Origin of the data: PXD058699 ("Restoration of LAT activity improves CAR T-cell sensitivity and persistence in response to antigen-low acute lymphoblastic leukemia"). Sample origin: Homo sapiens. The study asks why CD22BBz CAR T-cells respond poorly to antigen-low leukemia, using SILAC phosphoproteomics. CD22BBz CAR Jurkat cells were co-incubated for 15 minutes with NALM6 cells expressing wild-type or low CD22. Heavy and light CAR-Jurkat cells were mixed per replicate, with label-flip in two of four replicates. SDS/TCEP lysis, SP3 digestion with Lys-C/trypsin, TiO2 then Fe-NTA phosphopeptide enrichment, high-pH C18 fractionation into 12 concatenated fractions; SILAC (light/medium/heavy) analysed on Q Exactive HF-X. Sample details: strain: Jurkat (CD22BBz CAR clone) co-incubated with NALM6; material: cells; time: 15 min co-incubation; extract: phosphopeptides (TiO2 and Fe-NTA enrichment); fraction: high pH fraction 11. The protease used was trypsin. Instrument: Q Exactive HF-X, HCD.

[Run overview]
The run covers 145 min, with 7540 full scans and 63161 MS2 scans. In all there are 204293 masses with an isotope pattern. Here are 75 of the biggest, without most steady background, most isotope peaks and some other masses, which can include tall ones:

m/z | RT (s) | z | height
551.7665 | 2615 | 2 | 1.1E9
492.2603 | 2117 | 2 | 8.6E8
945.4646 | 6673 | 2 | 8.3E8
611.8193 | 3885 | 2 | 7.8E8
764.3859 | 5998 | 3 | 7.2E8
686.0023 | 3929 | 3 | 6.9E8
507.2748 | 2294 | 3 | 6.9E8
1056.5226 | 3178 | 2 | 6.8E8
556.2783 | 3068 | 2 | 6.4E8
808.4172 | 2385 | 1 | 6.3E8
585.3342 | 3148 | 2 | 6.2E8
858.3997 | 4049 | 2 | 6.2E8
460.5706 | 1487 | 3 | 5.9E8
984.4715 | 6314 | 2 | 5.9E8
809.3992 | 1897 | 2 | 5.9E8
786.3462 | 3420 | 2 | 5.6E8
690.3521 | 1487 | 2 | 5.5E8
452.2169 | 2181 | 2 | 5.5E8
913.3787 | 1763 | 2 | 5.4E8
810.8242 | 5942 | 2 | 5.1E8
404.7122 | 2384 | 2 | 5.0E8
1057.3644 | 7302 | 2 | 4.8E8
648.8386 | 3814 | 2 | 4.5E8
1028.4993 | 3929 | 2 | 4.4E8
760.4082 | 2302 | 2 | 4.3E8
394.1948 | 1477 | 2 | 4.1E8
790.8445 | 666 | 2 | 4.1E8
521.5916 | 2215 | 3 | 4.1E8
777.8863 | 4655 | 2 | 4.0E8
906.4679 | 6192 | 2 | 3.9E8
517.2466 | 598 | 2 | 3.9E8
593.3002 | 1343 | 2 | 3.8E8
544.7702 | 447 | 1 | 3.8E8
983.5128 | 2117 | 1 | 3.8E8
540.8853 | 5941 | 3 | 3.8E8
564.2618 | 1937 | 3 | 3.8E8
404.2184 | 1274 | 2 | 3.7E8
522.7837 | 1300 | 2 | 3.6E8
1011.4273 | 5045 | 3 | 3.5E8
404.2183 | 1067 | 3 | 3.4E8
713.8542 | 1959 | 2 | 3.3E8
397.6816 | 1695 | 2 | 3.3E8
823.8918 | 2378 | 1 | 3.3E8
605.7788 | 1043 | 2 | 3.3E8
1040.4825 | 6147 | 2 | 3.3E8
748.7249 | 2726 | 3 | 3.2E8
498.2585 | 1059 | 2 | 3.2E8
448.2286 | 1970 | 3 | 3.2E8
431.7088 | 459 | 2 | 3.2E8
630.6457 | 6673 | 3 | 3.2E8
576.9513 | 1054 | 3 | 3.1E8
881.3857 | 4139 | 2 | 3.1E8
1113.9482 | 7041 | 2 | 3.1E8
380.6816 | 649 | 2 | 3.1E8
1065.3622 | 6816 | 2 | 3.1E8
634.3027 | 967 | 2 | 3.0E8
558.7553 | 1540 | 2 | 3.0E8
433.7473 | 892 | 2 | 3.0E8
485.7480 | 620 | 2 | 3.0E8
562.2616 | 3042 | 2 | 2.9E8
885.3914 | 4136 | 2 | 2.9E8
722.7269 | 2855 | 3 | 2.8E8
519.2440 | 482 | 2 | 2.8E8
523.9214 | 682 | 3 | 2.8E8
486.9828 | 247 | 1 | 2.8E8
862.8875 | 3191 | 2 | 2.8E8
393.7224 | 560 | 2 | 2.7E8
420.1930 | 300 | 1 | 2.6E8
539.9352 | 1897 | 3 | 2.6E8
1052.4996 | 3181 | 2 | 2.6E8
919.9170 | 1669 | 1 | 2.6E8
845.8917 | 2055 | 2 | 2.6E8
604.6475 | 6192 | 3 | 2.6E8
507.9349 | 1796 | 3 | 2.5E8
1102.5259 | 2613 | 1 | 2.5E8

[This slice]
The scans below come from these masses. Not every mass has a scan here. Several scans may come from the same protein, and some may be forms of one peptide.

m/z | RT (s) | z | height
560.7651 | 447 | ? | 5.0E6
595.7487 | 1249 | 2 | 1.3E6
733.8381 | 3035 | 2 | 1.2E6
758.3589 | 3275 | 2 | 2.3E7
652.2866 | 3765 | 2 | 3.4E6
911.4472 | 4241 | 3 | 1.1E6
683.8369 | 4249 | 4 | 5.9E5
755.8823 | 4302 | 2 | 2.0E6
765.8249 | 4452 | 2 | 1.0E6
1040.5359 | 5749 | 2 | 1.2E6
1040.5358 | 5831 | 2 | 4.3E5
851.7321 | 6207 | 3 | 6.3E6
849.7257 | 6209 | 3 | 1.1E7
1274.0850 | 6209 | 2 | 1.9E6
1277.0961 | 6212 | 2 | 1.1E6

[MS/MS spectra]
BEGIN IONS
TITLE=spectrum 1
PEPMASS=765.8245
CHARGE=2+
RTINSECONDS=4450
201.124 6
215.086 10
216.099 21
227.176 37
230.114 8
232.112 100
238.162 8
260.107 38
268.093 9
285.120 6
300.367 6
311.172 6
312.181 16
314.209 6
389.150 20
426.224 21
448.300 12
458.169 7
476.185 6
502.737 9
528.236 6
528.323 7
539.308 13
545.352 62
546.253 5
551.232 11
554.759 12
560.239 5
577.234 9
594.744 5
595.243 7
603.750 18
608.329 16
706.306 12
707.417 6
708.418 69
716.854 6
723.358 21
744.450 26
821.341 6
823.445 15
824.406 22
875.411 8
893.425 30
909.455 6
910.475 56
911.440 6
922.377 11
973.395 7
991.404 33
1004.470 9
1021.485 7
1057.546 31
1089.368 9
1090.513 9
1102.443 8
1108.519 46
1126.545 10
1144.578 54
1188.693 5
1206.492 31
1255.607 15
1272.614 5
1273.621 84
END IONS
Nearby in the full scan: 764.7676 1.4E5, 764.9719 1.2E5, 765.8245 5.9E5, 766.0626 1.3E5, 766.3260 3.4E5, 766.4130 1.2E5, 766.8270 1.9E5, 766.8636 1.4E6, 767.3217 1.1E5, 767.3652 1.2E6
ID: ILSQS(ph)TDS(ph)LNMR(+6) (confidence 98%)
Source protein: Rho guanine nucleotide exchange factor 2 (ARHGEF2, Q92974)
Fragment assignments:
| m/z | ion |
|---|---|
| 227.176 | b2 |
| 312.181 | y2 |
| 314.209 | b3 |
| 426.224 | y3 |
| 539.308 | y4 |
| 560.239 | y9-H3PO4^2+ |
| 603.750 | y10-H3PO4^2+ |
| 608.329 | y5-H3PO4 |
| 706.306 | y5 |
| 723.358 | y6-H3PO4 |
| 821.341 | y6 |
| 824.406 | y7-H3PO4 |
| 922.377 | y7 |
| 991.404 | y8-H3PO4 |
| 1206.492 | y10-H3PO4 |

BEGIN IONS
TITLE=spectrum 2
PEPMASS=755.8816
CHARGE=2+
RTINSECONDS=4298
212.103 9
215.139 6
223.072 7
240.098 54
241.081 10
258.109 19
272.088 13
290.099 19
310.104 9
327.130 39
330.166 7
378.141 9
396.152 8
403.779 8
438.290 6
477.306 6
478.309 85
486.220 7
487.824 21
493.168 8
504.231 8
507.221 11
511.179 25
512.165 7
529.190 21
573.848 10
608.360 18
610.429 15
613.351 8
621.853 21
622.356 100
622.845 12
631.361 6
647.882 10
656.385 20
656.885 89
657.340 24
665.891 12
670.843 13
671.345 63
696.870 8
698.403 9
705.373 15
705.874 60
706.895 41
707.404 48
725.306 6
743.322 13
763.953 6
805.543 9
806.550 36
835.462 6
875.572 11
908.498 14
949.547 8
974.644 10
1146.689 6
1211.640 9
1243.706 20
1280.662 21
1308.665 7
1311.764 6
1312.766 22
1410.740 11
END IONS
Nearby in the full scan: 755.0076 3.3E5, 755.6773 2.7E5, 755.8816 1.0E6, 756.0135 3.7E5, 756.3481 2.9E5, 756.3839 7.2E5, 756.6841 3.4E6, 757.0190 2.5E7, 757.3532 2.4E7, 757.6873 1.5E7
ID: K(+4)S(ph)FDASDTLALPR(+6) (confidence 50%)
Source protein: Migration and invasion-inhibitory protein (MIIP, Q5JXC2), if the peptide is right
Fragment assignments:
| m/z | ion |
|---|---|
| 706.895 | parent-H3PO4^2+ |
| 949.547 | y9 |
| 1211.640 | y11 |
| 1280.662 | y12-H3PO4 |

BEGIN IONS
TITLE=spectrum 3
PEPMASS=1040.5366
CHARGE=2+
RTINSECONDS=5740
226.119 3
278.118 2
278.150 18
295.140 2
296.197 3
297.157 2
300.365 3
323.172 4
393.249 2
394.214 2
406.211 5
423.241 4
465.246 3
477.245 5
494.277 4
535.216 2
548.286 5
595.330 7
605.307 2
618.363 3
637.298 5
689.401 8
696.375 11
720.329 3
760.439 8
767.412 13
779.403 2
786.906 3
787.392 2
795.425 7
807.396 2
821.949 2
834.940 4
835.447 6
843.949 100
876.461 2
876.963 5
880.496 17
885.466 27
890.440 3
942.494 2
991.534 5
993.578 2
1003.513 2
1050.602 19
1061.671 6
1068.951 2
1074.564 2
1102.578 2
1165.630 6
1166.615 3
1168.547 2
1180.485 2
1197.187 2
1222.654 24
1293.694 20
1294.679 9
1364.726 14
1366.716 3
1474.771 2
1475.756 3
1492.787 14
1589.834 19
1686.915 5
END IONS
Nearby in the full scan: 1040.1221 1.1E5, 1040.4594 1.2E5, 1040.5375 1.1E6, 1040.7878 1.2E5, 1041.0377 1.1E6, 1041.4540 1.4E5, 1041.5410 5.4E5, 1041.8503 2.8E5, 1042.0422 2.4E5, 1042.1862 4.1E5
ID: VLT(ph)PPQAAGDGILATTANQR(+6) (confidence 99%)
Source protein: PHD finger protein 12 (PHF12, Q96QT6)
Fragment assignments:
| m/z | ion |
|---|---|
| 226.119 | int PQ |
| 296.197 | b3-H3PO4 |
| 297.157 | int PQA |
| 323.172 | int PPQ |
| 393.249 | b4-H3PO4 |
| 406.211 | y3-NH3 |
| 423.241 | y3 |
| 465.246 | int PPQAA |
| 494.277 | y4 |
| 595.330 | y5 |
| 618.363 | b6-H3PO4 |
| 689.401 | b7-H3PO4 |
| 696.375 | y6 |
| 760.439 | b8-H3PO4 |
| 767.412 | y7 |
| 786.906 | y16-NH3^2+ |
| 795.425 | y16^2+ |
| 834.940 | y17-H2O^2+ |
| 835.447 | y17-H2O^2+ iso1 |
| 843.949 | y17^2+ |
| 880.496 | y8 |
| 885.466 | y18-H3PO4^2+ |
| 993.578 | y9 |
| 1050.602 | y10 |
| 1165.630 | y11 |
| 1222.654 | y12 |
| 1293.694 | y13 |
| 1364.726 | y14 |
| 1474.771 | y15-H2O |
| 1475.756 | y15-NH3 |
| 1492.787 | y15 |
| 1589.834 | y16 |

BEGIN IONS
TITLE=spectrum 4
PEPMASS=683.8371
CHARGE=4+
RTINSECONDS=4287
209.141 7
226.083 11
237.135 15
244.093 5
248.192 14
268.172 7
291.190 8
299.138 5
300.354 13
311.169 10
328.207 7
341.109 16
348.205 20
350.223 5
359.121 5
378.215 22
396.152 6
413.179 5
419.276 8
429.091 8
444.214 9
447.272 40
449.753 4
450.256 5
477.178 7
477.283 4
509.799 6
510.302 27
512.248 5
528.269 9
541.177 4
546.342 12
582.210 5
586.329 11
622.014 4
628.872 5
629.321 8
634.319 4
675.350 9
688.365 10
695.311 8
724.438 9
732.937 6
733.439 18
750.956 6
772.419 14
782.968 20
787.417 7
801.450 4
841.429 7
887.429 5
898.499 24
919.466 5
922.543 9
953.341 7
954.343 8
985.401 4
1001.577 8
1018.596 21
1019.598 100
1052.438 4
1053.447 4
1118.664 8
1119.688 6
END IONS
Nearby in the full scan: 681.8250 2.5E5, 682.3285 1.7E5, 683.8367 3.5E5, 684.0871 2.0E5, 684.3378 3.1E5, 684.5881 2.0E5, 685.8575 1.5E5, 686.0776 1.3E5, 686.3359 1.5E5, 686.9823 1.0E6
ID: ENDMS(ph)PSNNVVPIHVPPTTENK(+4)PK(+4) (confidence 60%) / ENDMSPS(ph)NNVVPIHVPPTTENK(+4)PK(+4) (confidence 25%)
The doubt is over which residue is modified.
Source protein: Ras-related protein Rab-11A (RAB11A, P62491)
Fragment assignments (best match):
| m/z | ion |
|---|---|
| 226.083 | b2-H2O |
| 244.093 | b2 |
| 248.192 | y2 |
| 341.109 | b3-H2O |
| 348.205 | int PIH |
| 359.121 | b3 |
| 413.179 | int PSNN |
| 447.272 | int VPIH |
| 510.302 | y9^2+ |
| 512.248 | int PSNNV |
| 724.438 | y6 |
| 733.439 | y13^2+ |
| 782.968 | y14^2+ |
| 922.543 | y8 |
| 1019.598 | y9 |
| 1118.664 | y10 |

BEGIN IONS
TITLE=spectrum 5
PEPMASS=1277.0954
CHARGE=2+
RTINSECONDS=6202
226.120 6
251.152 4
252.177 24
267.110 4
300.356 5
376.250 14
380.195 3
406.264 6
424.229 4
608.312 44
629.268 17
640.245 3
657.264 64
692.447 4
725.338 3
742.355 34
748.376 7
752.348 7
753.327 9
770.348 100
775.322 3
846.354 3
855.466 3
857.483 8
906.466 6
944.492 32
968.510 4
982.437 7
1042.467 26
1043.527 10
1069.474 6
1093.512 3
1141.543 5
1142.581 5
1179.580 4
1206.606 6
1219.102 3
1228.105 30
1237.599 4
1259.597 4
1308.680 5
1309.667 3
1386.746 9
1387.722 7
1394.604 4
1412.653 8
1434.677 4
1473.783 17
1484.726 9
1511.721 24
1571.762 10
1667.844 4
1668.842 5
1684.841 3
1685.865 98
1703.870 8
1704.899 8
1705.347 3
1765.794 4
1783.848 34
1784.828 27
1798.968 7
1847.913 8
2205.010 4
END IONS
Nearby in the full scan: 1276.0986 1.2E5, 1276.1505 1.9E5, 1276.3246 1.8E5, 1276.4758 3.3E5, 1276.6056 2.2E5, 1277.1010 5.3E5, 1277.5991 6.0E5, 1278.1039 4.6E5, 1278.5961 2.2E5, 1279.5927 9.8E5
ID: FNEEHIPDSPFVVPVAS(ph)PSGDAR(+6) (confidence 99%)
Source protein: Filamin-A (FLNA, P21333)
Fragment assignments:
| m/z | ion |
|---|---|
| 251.152 | int HI |
| 252.177 | y2 |
| 267.110 | int EH |
| 380.195 | int EHI |
| 424.229 | y4 |
| 608.312 | y6 |
| 629.268 | a5 |
| 640.245 | b5-NH3 |
| 657.264 | b5 |
| 742.355 | a6 |
| 748.376 | y8-H3PO4 |
| 752.348 | b6-H2O |
| 753.327 | b6-NH3 |
| 770.348 | b6 |
| 775.322 | y7 |
| 846.354 | y8 |
| 944.492 | y10-H3PO4 |
| 968.510 | y19-H3PO4^2+ |
| 982.437 | b8 |
| 1042.467 | y10 |
| 1069.474 | b9 |
| 1141.543 | y11 |
| 1228.105 | parent-H3PO4^2+ |
| 1386.746 | y14-H3PO4 |
| 1412.653 | b12 |
| 1473.783 | y15-H3PO4 |
| 1484.726 | y14 |
| 1511.721 | b13 |
| 1571.762 | y15 |
| 1685.865 | y17-H3PO4 |
| 1783.848 | y17 |
| 1798.968 | y18-H3PO4 |
| 1847.913 | b17-H3PO4 |

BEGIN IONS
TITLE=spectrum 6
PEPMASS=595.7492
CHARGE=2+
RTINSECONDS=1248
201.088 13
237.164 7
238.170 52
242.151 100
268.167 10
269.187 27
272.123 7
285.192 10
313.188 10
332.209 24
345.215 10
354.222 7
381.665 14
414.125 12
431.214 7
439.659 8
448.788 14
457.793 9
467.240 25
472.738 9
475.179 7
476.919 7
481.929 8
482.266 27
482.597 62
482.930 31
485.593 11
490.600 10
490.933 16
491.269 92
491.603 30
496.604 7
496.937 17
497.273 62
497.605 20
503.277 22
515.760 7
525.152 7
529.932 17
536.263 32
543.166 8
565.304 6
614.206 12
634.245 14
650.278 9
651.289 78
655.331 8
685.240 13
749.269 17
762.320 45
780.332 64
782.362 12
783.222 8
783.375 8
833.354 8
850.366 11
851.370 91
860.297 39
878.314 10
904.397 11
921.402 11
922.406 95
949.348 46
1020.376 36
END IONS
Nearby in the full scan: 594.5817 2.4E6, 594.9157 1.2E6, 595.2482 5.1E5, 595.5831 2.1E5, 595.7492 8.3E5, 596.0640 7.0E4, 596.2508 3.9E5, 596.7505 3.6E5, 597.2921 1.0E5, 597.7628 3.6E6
ID: GLAAEDS(ph)GGDSK(+4) (confidence 99%)
Source protein: N-alpha-acetyltransferase 10 (NAA10, P41227)
Fragment assignments:
| m/z | ion |
|---|---|
| 201.088 | int AE |
| 238.170 | y2 |
| 242.151 | b3 |
| 272.123 | int AAE |
| 285.192 | a4 |
| 313.188 | b4 |
| 439.659 | y8^2+ |
| 467.240 | y5 |
| 475.179 | y9^2+ |
| 536.263 | y6-H3PO4 |
| 634.245 | y6 |
| 651.289 | y7-H3PO4 |
| 749.269 | y7 |
| 780.332 | y8-H3PO4 |
| 851.370 | y9-H3PO4 |
| 860.297 | y8-H2O |
| 878.314 | y8 |
| 922.406 | y10-H3PO4 |
| 949.348 | y9 |
| 1020.376 | y10 |

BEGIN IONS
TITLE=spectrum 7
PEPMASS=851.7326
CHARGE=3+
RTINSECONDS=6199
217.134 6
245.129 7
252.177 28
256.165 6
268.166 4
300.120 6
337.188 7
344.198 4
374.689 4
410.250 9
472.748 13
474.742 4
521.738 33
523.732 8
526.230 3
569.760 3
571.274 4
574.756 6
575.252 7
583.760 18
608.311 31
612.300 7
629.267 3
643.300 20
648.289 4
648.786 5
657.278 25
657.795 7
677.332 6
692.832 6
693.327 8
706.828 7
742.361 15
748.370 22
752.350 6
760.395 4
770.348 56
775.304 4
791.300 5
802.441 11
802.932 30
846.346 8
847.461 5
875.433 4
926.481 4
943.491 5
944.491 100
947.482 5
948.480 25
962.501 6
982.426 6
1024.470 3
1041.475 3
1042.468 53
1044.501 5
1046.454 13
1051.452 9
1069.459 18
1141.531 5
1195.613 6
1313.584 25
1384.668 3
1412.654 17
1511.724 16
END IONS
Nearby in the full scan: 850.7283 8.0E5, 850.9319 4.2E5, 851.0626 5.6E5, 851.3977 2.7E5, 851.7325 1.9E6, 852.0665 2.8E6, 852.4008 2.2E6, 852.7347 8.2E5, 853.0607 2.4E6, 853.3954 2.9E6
The same neutral mass as scan 5, at another charge and at about the same time. Shared peaks include scan 5's b12, b13, y2, y6, y7, y8, y10 and y11.
ID: FNEEHIPDSPFVVPVAS(ph)PSGDAR(+6) (confidence 99%)
Source protein: Filamin-A (FLNA, P21333)
Fragment assignments:
| m/z | ion |
|---|---|
| 217.134 | int PF-CO |
| 245.129 | int PF |
| 252.177 | y2 |
| 268.166 | int PVA |
| 300.120 | int PDS |
| 344.198 | int PFV |
| 374.689 | y8-H3PO4^2+ |
| 472.748 | y10-H3PO4^2+ |
| 521.738 | y10^2+ |
| 526.230 | b9-H2O^2+ |
| 571.274 | y11^2+ |
| 574.756 | b10-H2O^2+ |
| 575.252 | b10-NH3^2+ |
| 583.760 | b10^2+ |
| 608.311 | y6 |
| 648.289 | b11-H2O^2+ |
| 648.786 | b11-NH3^2+ |
| 677.332 | y7-H3PO4 |
| 706.828 | b12^2+ |
| 748.370 | y8-H3PO4 |
| 770.348 | b6 |
| 775.304 | y7 |
| 846.346 | y8 |
| 944.491 | y10-H3PO4 |
| 982.426 | b8 |
| 1042.468 | y10 |
| 1051.452 | b9-H2O |
| 1069.459 | b9 |
| 1141.531 | y11 |
| 1313.584 | b11 |
| 1412.654 | b12 |
| 1511.724 | b13 |

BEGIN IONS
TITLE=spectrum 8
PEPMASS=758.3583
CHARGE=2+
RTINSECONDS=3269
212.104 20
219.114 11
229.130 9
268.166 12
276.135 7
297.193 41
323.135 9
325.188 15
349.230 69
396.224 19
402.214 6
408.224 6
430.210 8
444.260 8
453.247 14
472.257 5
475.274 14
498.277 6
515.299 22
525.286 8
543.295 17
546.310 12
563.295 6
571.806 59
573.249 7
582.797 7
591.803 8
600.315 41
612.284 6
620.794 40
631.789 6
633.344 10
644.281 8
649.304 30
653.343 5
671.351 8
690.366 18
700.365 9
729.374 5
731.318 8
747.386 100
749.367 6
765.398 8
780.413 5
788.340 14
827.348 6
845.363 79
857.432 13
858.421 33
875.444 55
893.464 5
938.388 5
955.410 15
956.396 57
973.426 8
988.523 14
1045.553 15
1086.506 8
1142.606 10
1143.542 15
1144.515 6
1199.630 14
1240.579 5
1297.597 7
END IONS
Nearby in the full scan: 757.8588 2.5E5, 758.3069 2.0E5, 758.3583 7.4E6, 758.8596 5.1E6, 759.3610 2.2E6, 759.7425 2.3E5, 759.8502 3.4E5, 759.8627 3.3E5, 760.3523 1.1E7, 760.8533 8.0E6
ID: AFGPGLQGGSAGS(ph)PAR(+6) (confidence 99%)
Source protein: Filamin-A (FLNA, P21333)
Fragment assignments:
| m/z | ion |
|---|---|
| 212.104 | int GPG |
| 219.114 | b2 |
| 268.166 | int PGL |
| 276.135 | b3 |
| 325.188 | int GPGL |
| 349.230 | y3 |
| 396.224 | int PGLQ |
| 402.214 | a5 |
| 430.210 | b5 |
| 453.247 | int PGLQG |
| 475.274 | y5-H3PO4 |
| 515.299 | a6 |
| 525.286 | b6-H2O |
| 543.295 | b6 |
| 546.310 | y6-H3PO4 |
| 571.806 | y13-H3PO4^2+ |
| 573.249 | y5 |
| 600.315 | y14-H3PO4^2+ |
| 612.284 | y13-NH3^2+ |
| 620.794 | y13^2+ |
| 633.344 | y7-H3PO4 |
| 644.281 | y6 |
| 649.304 | y14^2+ |
| 653.343 | b7-H2O |
| 671.351 | b7 |
| 690.366 | y8-H3PO4 |
| 731.318 | y7 |
| 747.386 | y9-H3PO4 |
| 788.340 | y8 |
| 827.348 | y9-H2O |
| 845.363 | y9 |
| 875.444 | y10-H3PO4 |
| 955.410 | y10-H2O |
| 956.396 | y10-NH3 |
| 973.426 | y10 |
| 988.523 | y11-H3PO4 |
| 1045.553 | y12-H3PO4 |
| 1086.506 | y11 |
| 1142.606 | y13-H3PO4 |
| 1199.630 | y14-H3PO4 |
| 1240.579 | y13 |
| 1297.597 | y14 |

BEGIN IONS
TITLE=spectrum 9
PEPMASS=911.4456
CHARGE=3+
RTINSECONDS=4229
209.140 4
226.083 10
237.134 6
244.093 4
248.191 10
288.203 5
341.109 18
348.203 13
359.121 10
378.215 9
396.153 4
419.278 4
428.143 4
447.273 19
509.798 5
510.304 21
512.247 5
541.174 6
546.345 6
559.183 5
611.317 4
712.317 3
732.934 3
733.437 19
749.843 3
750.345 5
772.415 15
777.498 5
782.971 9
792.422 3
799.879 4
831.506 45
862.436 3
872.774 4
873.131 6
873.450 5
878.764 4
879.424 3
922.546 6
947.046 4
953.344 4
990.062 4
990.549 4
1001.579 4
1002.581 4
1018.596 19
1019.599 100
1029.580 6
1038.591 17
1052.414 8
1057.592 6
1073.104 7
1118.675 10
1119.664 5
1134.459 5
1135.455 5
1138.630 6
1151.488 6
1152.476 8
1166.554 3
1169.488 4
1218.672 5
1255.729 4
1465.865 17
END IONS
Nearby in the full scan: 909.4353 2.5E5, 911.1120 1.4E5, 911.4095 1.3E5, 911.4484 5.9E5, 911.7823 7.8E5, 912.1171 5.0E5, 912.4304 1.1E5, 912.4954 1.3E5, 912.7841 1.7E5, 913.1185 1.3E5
ID: ENDMS(ph)PSNNVVPIHVPPTTENK(+4)PK(+4) (confidence 99%)
Source protein: Ras-related protein Rab-11A (RAB11A, P62491)
Fragment assignments:
| m/z | ion |
|---|---|
| 209.140 | int HV-CO |
| 226.083 | b2-H2O |
| 237.134 | int HV |
| 244.093 | b2 |
| 248.191 | y2 |
| 341.109 | b3-H2O |
| 348.203 | int PIH |
| 359.121 | b3 |
| 447.273 | int VPIH |
| 510.304 | y9^2+ |
| 512.247 | int PSNNV |
| 559.183 | b5-H3PO4 |
| 611.317 | int PSNNVV |
| 733.437 | y13^2+ |
| 782.971 | y14^2+ |
| 922.546 | y8 |
| 990.062 | y18^2+ |
| 1002.581 | y9-NH3 |
| 1019.599 | y9 |
| 1029.580 | y19-H2O^2+ |
| 1038.591 | y19^2+ |
| 1073.104 | y20-H3PO4^2+ |
| 1118.675 | y10 |
| 1138.630 | y21-H3PO4^2+ |
| 1169.488 | b11-H3PO4 |
| 1255.729 | y11 |
| 1465.865 | y13 |

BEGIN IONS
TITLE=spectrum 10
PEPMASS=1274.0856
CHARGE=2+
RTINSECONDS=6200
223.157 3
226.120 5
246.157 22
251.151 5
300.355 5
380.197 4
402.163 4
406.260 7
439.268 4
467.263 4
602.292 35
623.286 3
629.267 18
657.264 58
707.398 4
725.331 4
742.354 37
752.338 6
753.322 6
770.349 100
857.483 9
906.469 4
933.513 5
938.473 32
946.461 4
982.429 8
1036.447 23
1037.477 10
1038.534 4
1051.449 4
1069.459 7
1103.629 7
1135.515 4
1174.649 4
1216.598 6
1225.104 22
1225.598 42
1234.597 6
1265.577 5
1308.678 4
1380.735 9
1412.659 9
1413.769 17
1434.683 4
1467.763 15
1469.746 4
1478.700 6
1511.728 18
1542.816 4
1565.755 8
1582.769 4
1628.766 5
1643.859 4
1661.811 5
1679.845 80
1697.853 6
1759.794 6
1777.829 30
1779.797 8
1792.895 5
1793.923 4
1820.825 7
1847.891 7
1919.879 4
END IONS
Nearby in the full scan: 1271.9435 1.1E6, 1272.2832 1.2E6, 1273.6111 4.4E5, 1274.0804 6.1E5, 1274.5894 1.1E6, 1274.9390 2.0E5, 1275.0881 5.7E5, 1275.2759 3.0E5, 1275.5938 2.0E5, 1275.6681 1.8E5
Against scan 7, the neutral mass is about 6.02 Da lighter. The peaks in common include scan 7's b6, b8, b9, b12 and b13. Moved by the same mass: that scan's y2 to 246.157, y6 to 602.292, y10 to 1036.447, y11 to 1135.515.
ID: FNEEHIPDSPFVVPVAS(ph)PSGDAR (confidence 99%)
Source protein: Filamin-A (FLNA, P21333)
Fragment assignments:
| m/z | ion |
|---|---|
| 223.157 | int HI-CO |
| 246.157 | y2 |
| 251.151 | int HI |
| 380.197 | int EHI |
| 602.292 | y6 |
| 629.267 | a5 |
| 657.264 | b5 |
| 742.354 | y8-H3PO4 |
| 752.338 | b6-H2O |
| 753.322 | b6-NH3 |
| 770.349 | b6 |
| 938.473 | y10-H3PO4 |
| 982.429 | b8 |
| 1036.447 | y10 |
| 1051.449 | b9-H2O |
| 1069.459 | b9 |
| 1135.515 | y11 |
| 1225.104 | parent-H3PO4^2+ |
| 1225.598 | parent-H3PO4^2+ iso1 |
| 1234.597 | y12 |
| 1265.577 | parent-NH3^2+ |
| 1380.735 | y14-H3PO4 |
| 1412.659 | b12 |
| 1467.763 | y15-H3PO4 |
| 1478.700 | y14 |
| 1511.728 | b13 |
| 1565.755 | y15 |
| 1679.845 | y17-H3PO4 |
| 1759.794 | y17-H2O |
| 1777.829 | y17 |
| 1847.891 | b17-H3PO4 |

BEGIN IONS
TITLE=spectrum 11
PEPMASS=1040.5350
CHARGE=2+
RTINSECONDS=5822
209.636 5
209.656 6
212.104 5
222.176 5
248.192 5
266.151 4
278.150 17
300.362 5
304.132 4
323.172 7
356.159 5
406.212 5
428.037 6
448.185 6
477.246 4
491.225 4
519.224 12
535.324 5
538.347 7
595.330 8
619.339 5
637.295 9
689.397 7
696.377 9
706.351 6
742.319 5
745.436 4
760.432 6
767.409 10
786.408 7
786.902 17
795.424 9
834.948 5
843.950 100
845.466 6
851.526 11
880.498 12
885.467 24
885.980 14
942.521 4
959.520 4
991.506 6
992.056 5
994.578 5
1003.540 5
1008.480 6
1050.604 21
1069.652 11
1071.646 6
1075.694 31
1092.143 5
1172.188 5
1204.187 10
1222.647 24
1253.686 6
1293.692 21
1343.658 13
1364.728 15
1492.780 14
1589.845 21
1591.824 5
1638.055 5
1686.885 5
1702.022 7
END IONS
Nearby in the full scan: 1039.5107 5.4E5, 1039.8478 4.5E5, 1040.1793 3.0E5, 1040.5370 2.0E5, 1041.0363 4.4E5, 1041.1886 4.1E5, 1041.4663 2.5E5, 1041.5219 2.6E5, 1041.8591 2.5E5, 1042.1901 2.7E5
The same precursor as scan 3. Recurring here: scan 3's y10, y12, y13, y14, y15, y16, y16^2+ and y17^2+.
ID: VLT(ph)PPQAAGDGILATTANQR(+6) (confidence 99%)
Source protein: PHD finger protein 12 (PHF12, Q96QT6)
Fragment assignments:
| m/z | ion |
|---|---|
| 323.172 | int PPQ |
| 406.212 | y3-NH3 |
| 477.246 | y4-NH3 |
| 491.225 | b4 |
| 595.330 | y5 |
| 689.397 | b7-H3PO4 |
| 696.377 | y6 |
| 760.432 | b8-H3PO4 |
| 767.409 | y7 |
| 786.408 | y16-H2O^2+ |
| 786.902 | y16-NH3^2+ |
| 795.424 | y16^2+ |
| 834.948 | y17-H2O^2+ |
| 843.950 | y17^2+ |
| 880.498 | y8 |
| 885.467 | y18-H3PO4^2+ |
| 1050.604 | y10 |
| 1222.647 | y12 |
| 1293.692 | y13 |
| 1364.728 | y14 |
| 1492.780 | y15 |
| 1589.845 | y16 |
| 1686.885 | y17 |

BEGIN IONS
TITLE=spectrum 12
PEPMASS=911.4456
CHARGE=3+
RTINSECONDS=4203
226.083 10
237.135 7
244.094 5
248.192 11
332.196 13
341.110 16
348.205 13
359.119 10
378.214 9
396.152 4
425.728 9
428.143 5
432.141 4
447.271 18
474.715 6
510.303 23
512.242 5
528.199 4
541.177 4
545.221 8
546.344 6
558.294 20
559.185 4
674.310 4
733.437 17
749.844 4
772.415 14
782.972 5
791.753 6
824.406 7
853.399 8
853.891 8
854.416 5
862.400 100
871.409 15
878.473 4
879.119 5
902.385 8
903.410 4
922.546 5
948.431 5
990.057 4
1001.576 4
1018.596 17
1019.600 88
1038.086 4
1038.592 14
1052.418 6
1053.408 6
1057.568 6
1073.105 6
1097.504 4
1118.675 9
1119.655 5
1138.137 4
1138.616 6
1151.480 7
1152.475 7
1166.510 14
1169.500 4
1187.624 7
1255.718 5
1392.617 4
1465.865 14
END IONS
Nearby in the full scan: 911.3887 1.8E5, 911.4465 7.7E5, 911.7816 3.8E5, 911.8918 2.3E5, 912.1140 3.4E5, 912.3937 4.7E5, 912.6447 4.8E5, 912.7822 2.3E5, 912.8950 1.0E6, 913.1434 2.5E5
The same precursor as scan 9 and at about the same time. Shared peaks include scan 9's y9^2+, y10, y11, y13, y13^2+, y14^2+, y18^2+ and y19^2+.
ID: ENDMS(ph)PSNNVVPIHVPPTTENK(+4)PK(+4) (confidence 99%)
Source protein: Ras-related protein Rab-11A (RAB11A, P62491)
Fragment assignments:
| m/z | ion |
|---|---|
| 226.083 | b2-H2O |
| 244.094 | b2 |
| 248.192 | y2 |
| 341.110 | b3-H2O |
| 348.205 | int PIH |
| 359.119 | b3 |
| 447.271 | int VPIH |
| 510.303 | y9^2+ |
| 559.185 | b5-H3PO4 |
| 733.437 | y13^2+ |
| 782.972 | y14^2+ |
| 922.546 | y8 |
| 990.057 | y18^2+ |
| 1019.600 | y9 |
| 1038.592 | y19^2+ |
| 1073.105 | y20-H3PO4^2+ |
| 1118.675 | y10 |
| 1138.616 | y21-H3PO4^2+ |
| 1169.500 | b11-H3PO4 |
| 1187.624 | y21^2+ |
| 1255.718 | y11 |
| 1465.865 | y13 |

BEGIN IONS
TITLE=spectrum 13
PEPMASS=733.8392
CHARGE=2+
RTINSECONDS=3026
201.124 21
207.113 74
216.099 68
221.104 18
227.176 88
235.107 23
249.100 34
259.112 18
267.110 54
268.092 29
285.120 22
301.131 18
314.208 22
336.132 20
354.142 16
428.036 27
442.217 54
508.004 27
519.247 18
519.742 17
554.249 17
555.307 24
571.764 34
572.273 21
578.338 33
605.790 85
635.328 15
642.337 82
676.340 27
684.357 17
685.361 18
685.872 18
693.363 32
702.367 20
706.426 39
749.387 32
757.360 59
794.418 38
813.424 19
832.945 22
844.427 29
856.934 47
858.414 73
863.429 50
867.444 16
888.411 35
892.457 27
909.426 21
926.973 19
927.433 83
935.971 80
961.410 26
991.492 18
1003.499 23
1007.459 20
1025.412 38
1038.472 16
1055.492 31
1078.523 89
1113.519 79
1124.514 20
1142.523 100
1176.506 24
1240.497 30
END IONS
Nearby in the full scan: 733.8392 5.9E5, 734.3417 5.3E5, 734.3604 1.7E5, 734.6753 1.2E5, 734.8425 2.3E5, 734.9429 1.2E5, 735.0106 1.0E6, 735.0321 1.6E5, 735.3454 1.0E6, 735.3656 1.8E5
Against scan 1, the neutral mass is about 63.97 Da lighter. Recurring here: that scan's b2 and b3. Shifted by that mass: that scan's y5 to 642.337, y6 to 757.360, y7 to 858.414.
ID: ILSQS(ph)TDSLNM(ox)R(+6) (confidence 98%)
Source protein: Rho guanine nucleotide exchange factor 2 (ARHGEF2, Q92974)
Fragment assignments:
| m/z | ion |
|---|---|
| 227.176 | b2 |
| 314.208 | b3 |
| 442.217 | y3 |
| 555.307 | y4 |
| 571.764 | y10-H3PO4^2+ |
| 578.338 | y5-CH4SO |
| 642.337 | y5 |
| 693.363 | y6-CH4SO |
| 757.360 | y6 |
| 794.418 | y7-CH4SO |
| 858.414 | y7 |
| 927.433 | y8-H3PO4 |
| 961.410 | y8-CH4SO |
| 1007.459 | b9-H2O |
| 1025.412 | y8 |
| 1055.492 | y9-H3PO4 |
| 1142.523 | y10-H3PO4 |
| 1176.506 | y10-CH4SO |
| 1240.497 | y10 |

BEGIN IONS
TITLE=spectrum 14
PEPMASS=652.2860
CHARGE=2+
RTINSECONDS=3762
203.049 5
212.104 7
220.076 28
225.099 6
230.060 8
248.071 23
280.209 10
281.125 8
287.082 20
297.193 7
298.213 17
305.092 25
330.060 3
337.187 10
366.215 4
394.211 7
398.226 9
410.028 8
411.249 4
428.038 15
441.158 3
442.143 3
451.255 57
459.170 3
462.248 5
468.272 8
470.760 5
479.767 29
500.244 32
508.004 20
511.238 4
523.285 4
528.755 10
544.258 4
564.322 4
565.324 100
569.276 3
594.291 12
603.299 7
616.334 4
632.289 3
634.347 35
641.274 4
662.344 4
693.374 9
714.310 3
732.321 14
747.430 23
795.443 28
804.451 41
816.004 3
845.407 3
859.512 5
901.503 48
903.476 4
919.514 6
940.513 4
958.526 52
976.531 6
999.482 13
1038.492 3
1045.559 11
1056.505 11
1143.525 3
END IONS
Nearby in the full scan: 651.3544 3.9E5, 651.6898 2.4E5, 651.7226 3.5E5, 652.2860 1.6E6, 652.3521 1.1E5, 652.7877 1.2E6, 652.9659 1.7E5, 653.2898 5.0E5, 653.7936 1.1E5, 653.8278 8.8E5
ID: C(cam)SGPGLS(ph)PGMVR(+6) (confidence 99%)
Source protein: Filamin-A (FLNA, P21333)
Fragment assignments:
| m/z | ion |
|---|---|
| 212.104 | int GPG |
| 220.076 | a2 |
| 230.060 | b2-H2O |
| 248.071 | b2 |
| 280.209 | y2 |
| 287.082 | b3-H2O |
| 305.092 | b3 |
| 411.249 | y3 |
| 441.158 | b5-H2O |
| 451.255 | y9-H3PO4^2+ |
| 459.170 | b5 |
| 468.272 | y4 |
| 479.767 | y10-H3PO4^2+ |
| 500.244 | y9^2+ |
| 523.285 | y11-H3PO4^2+ |
| 528.755 | y10^2+ |
| 565.324 | y5 |
| 603.299 | parent-H3PO4^2+ |
| 634.347 | y6-H3PO4 |
| 641.274 | b7-H3PO4 |
| 714.310 | y6-H2O |
| 732.321 | y6 |
| 747.430 | y7-H3PO4 |
| 804.451 | y8-H3PO4 |
| 845.407 | y7 |
| 901.503 | y9-H3PO4 |
| 958.526 | y10-H3PO4 |
| 999.482 | y9 |
| 1038.492 | y10-H2O |
| 1045.559 | y11-H3PO4 |
| 1056.505 | y10 |

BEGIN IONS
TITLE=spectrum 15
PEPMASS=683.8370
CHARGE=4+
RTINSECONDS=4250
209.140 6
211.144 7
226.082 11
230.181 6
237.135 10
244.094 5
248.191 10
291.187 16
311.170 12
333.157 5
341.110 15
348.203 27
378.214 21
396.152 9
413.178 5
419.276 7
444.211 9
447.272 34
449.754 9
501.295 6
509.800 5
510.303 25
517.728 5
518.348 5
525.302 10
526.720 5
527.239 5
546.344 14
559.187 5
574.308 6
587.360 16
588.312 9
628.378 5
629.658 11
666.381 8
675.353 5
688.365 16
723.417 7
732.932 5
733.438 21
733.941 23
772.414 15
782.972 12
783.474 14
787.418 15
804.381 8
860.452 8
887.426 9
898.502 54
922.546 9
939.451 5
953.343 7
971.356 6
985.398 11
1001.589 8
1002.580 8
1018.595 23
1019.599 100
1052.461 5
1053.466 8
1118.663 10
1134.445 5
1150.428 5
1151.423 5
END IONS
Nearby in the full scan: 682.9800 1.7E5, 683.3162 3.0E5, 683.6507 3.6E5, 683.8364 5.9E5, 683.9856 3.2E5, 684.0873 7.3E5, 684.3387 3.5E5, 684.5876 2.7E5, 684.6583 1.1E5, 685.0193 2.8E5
The same neutral mass as scan 9, in a different charge state and at about the same time. Recurring here: that scan's b2, y2, y8, y9, y9^2+, y10, y13^2+ and y14^2+.
ID: ENDMS(ph)PSNNVVPIHVPPTTENK(+4)PK(+4) (confidence 75%) / ENDMSPS(ph)NNVVPIHVPPTTENK(+4)PK(+4) (confidence 15%)
The doubt is over which residue is modified.
Source protein: Ras-related protein Rab-11A (RAB11A, P62491)
Fragment assignments (best match):
| m/z | ion |
|---|---|
| 226.082 | b2-H2O |
| 230.181 | y2-H2O |
| 244.094 | b2 |
| 248.191 | y2 |
| 341.110 | b3-H2O |
| 348.203 | int PIH |
| 413.178 | int PSNN |
| 447.272 | int VPIH |
| 501.295 | y9-H2O^2+ |
| 510.303 | y9^2+ |
| 559.187 | b5-H3PO4 |
| 733.438 | y13^2+ |
| 733.941 | y13^2+ iso1 |
| 782.972 | y14^2+ |
| 783.474 | y14^2+ iso1 |
| 922.546 | y8 |
| 971.356 | b9-H3PO4 |
| 1001.589 | y9-H2O |
| 1002.580 | y9-NH3 |
| 1019.599 | y9 |
| 1118.663 | y10 |

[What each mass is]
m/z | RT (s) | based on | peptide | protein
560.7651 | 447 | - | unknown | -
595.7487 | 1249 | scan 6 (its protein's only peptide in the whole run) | GLAAEDS(ph)GGDSK(+4) | NAA10 (rests on one peptide)
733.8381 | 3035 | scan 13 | ILSQS(ph)TDSLNM(ox)R(+6) | ARHGEF2
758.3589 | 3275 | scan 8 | AFGPGLQGGSAGS(ph)PAR(+6) | FLNA
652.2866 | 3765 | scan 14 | C(cam)SGPGLS(ph)PGMVR(+6) | FLNA
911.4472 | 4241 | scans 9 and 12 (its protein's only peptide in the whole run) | ENDMS(ph)PSNNVVPIHVPPTTENK(+4)PK(+4) | RAB11A (rests on one peptide)
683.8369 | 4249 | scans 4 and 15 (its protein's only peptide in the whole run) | ENDMS(ph)PSNNVVPIHVPPTTENK(+4)PK(+4) (site uncertain) | RAB11A (rests on one peptide)
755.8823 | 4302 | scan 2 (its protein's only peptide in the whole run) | K(+4)S(ph)FDASDTLALPR(+6) (uncertain) | MIIP, if the peptide is right (rests on one peptide)
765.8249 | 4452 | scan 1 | ILSQS(ph)TDS(ph)LNMR(+6) | ARHGEF2
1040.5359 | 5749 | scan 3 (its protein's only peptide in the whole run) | VLT(ph)PPQAAGDGILATTANQR(+6) | PHF12 (rests on one peptide)
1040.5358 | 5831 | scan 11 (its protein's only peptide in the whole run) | VLT(ph)PPQAAGDGILATTANQR(+6) | PHF12 (rests on one peptide)
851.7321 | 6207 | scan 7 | FNEEHIPDSPFVVPVAS(ph)PSGDAR(+6) | FLNA
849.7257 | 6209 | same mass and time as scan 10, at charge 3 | FNEEHIPDSPFVVPVAS(ph)PSGDAR | FLNA
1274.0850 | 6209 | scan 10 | FNEEHIPDSPFVVPVAS(ph)PSGDAR | FLNA
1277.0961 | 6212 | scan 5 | FNEEHIPDSPFVVPVAS(ph)PSGDAR(+6) | FLNA

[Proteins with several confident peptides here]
- Scans 5, 7, 8, 10 and 14: 3 peptides of Filamin-A (FLNA, P21333). These scans cover residues 1072-1087, 1453-1464 and 2311-2333 of its 2647 residues.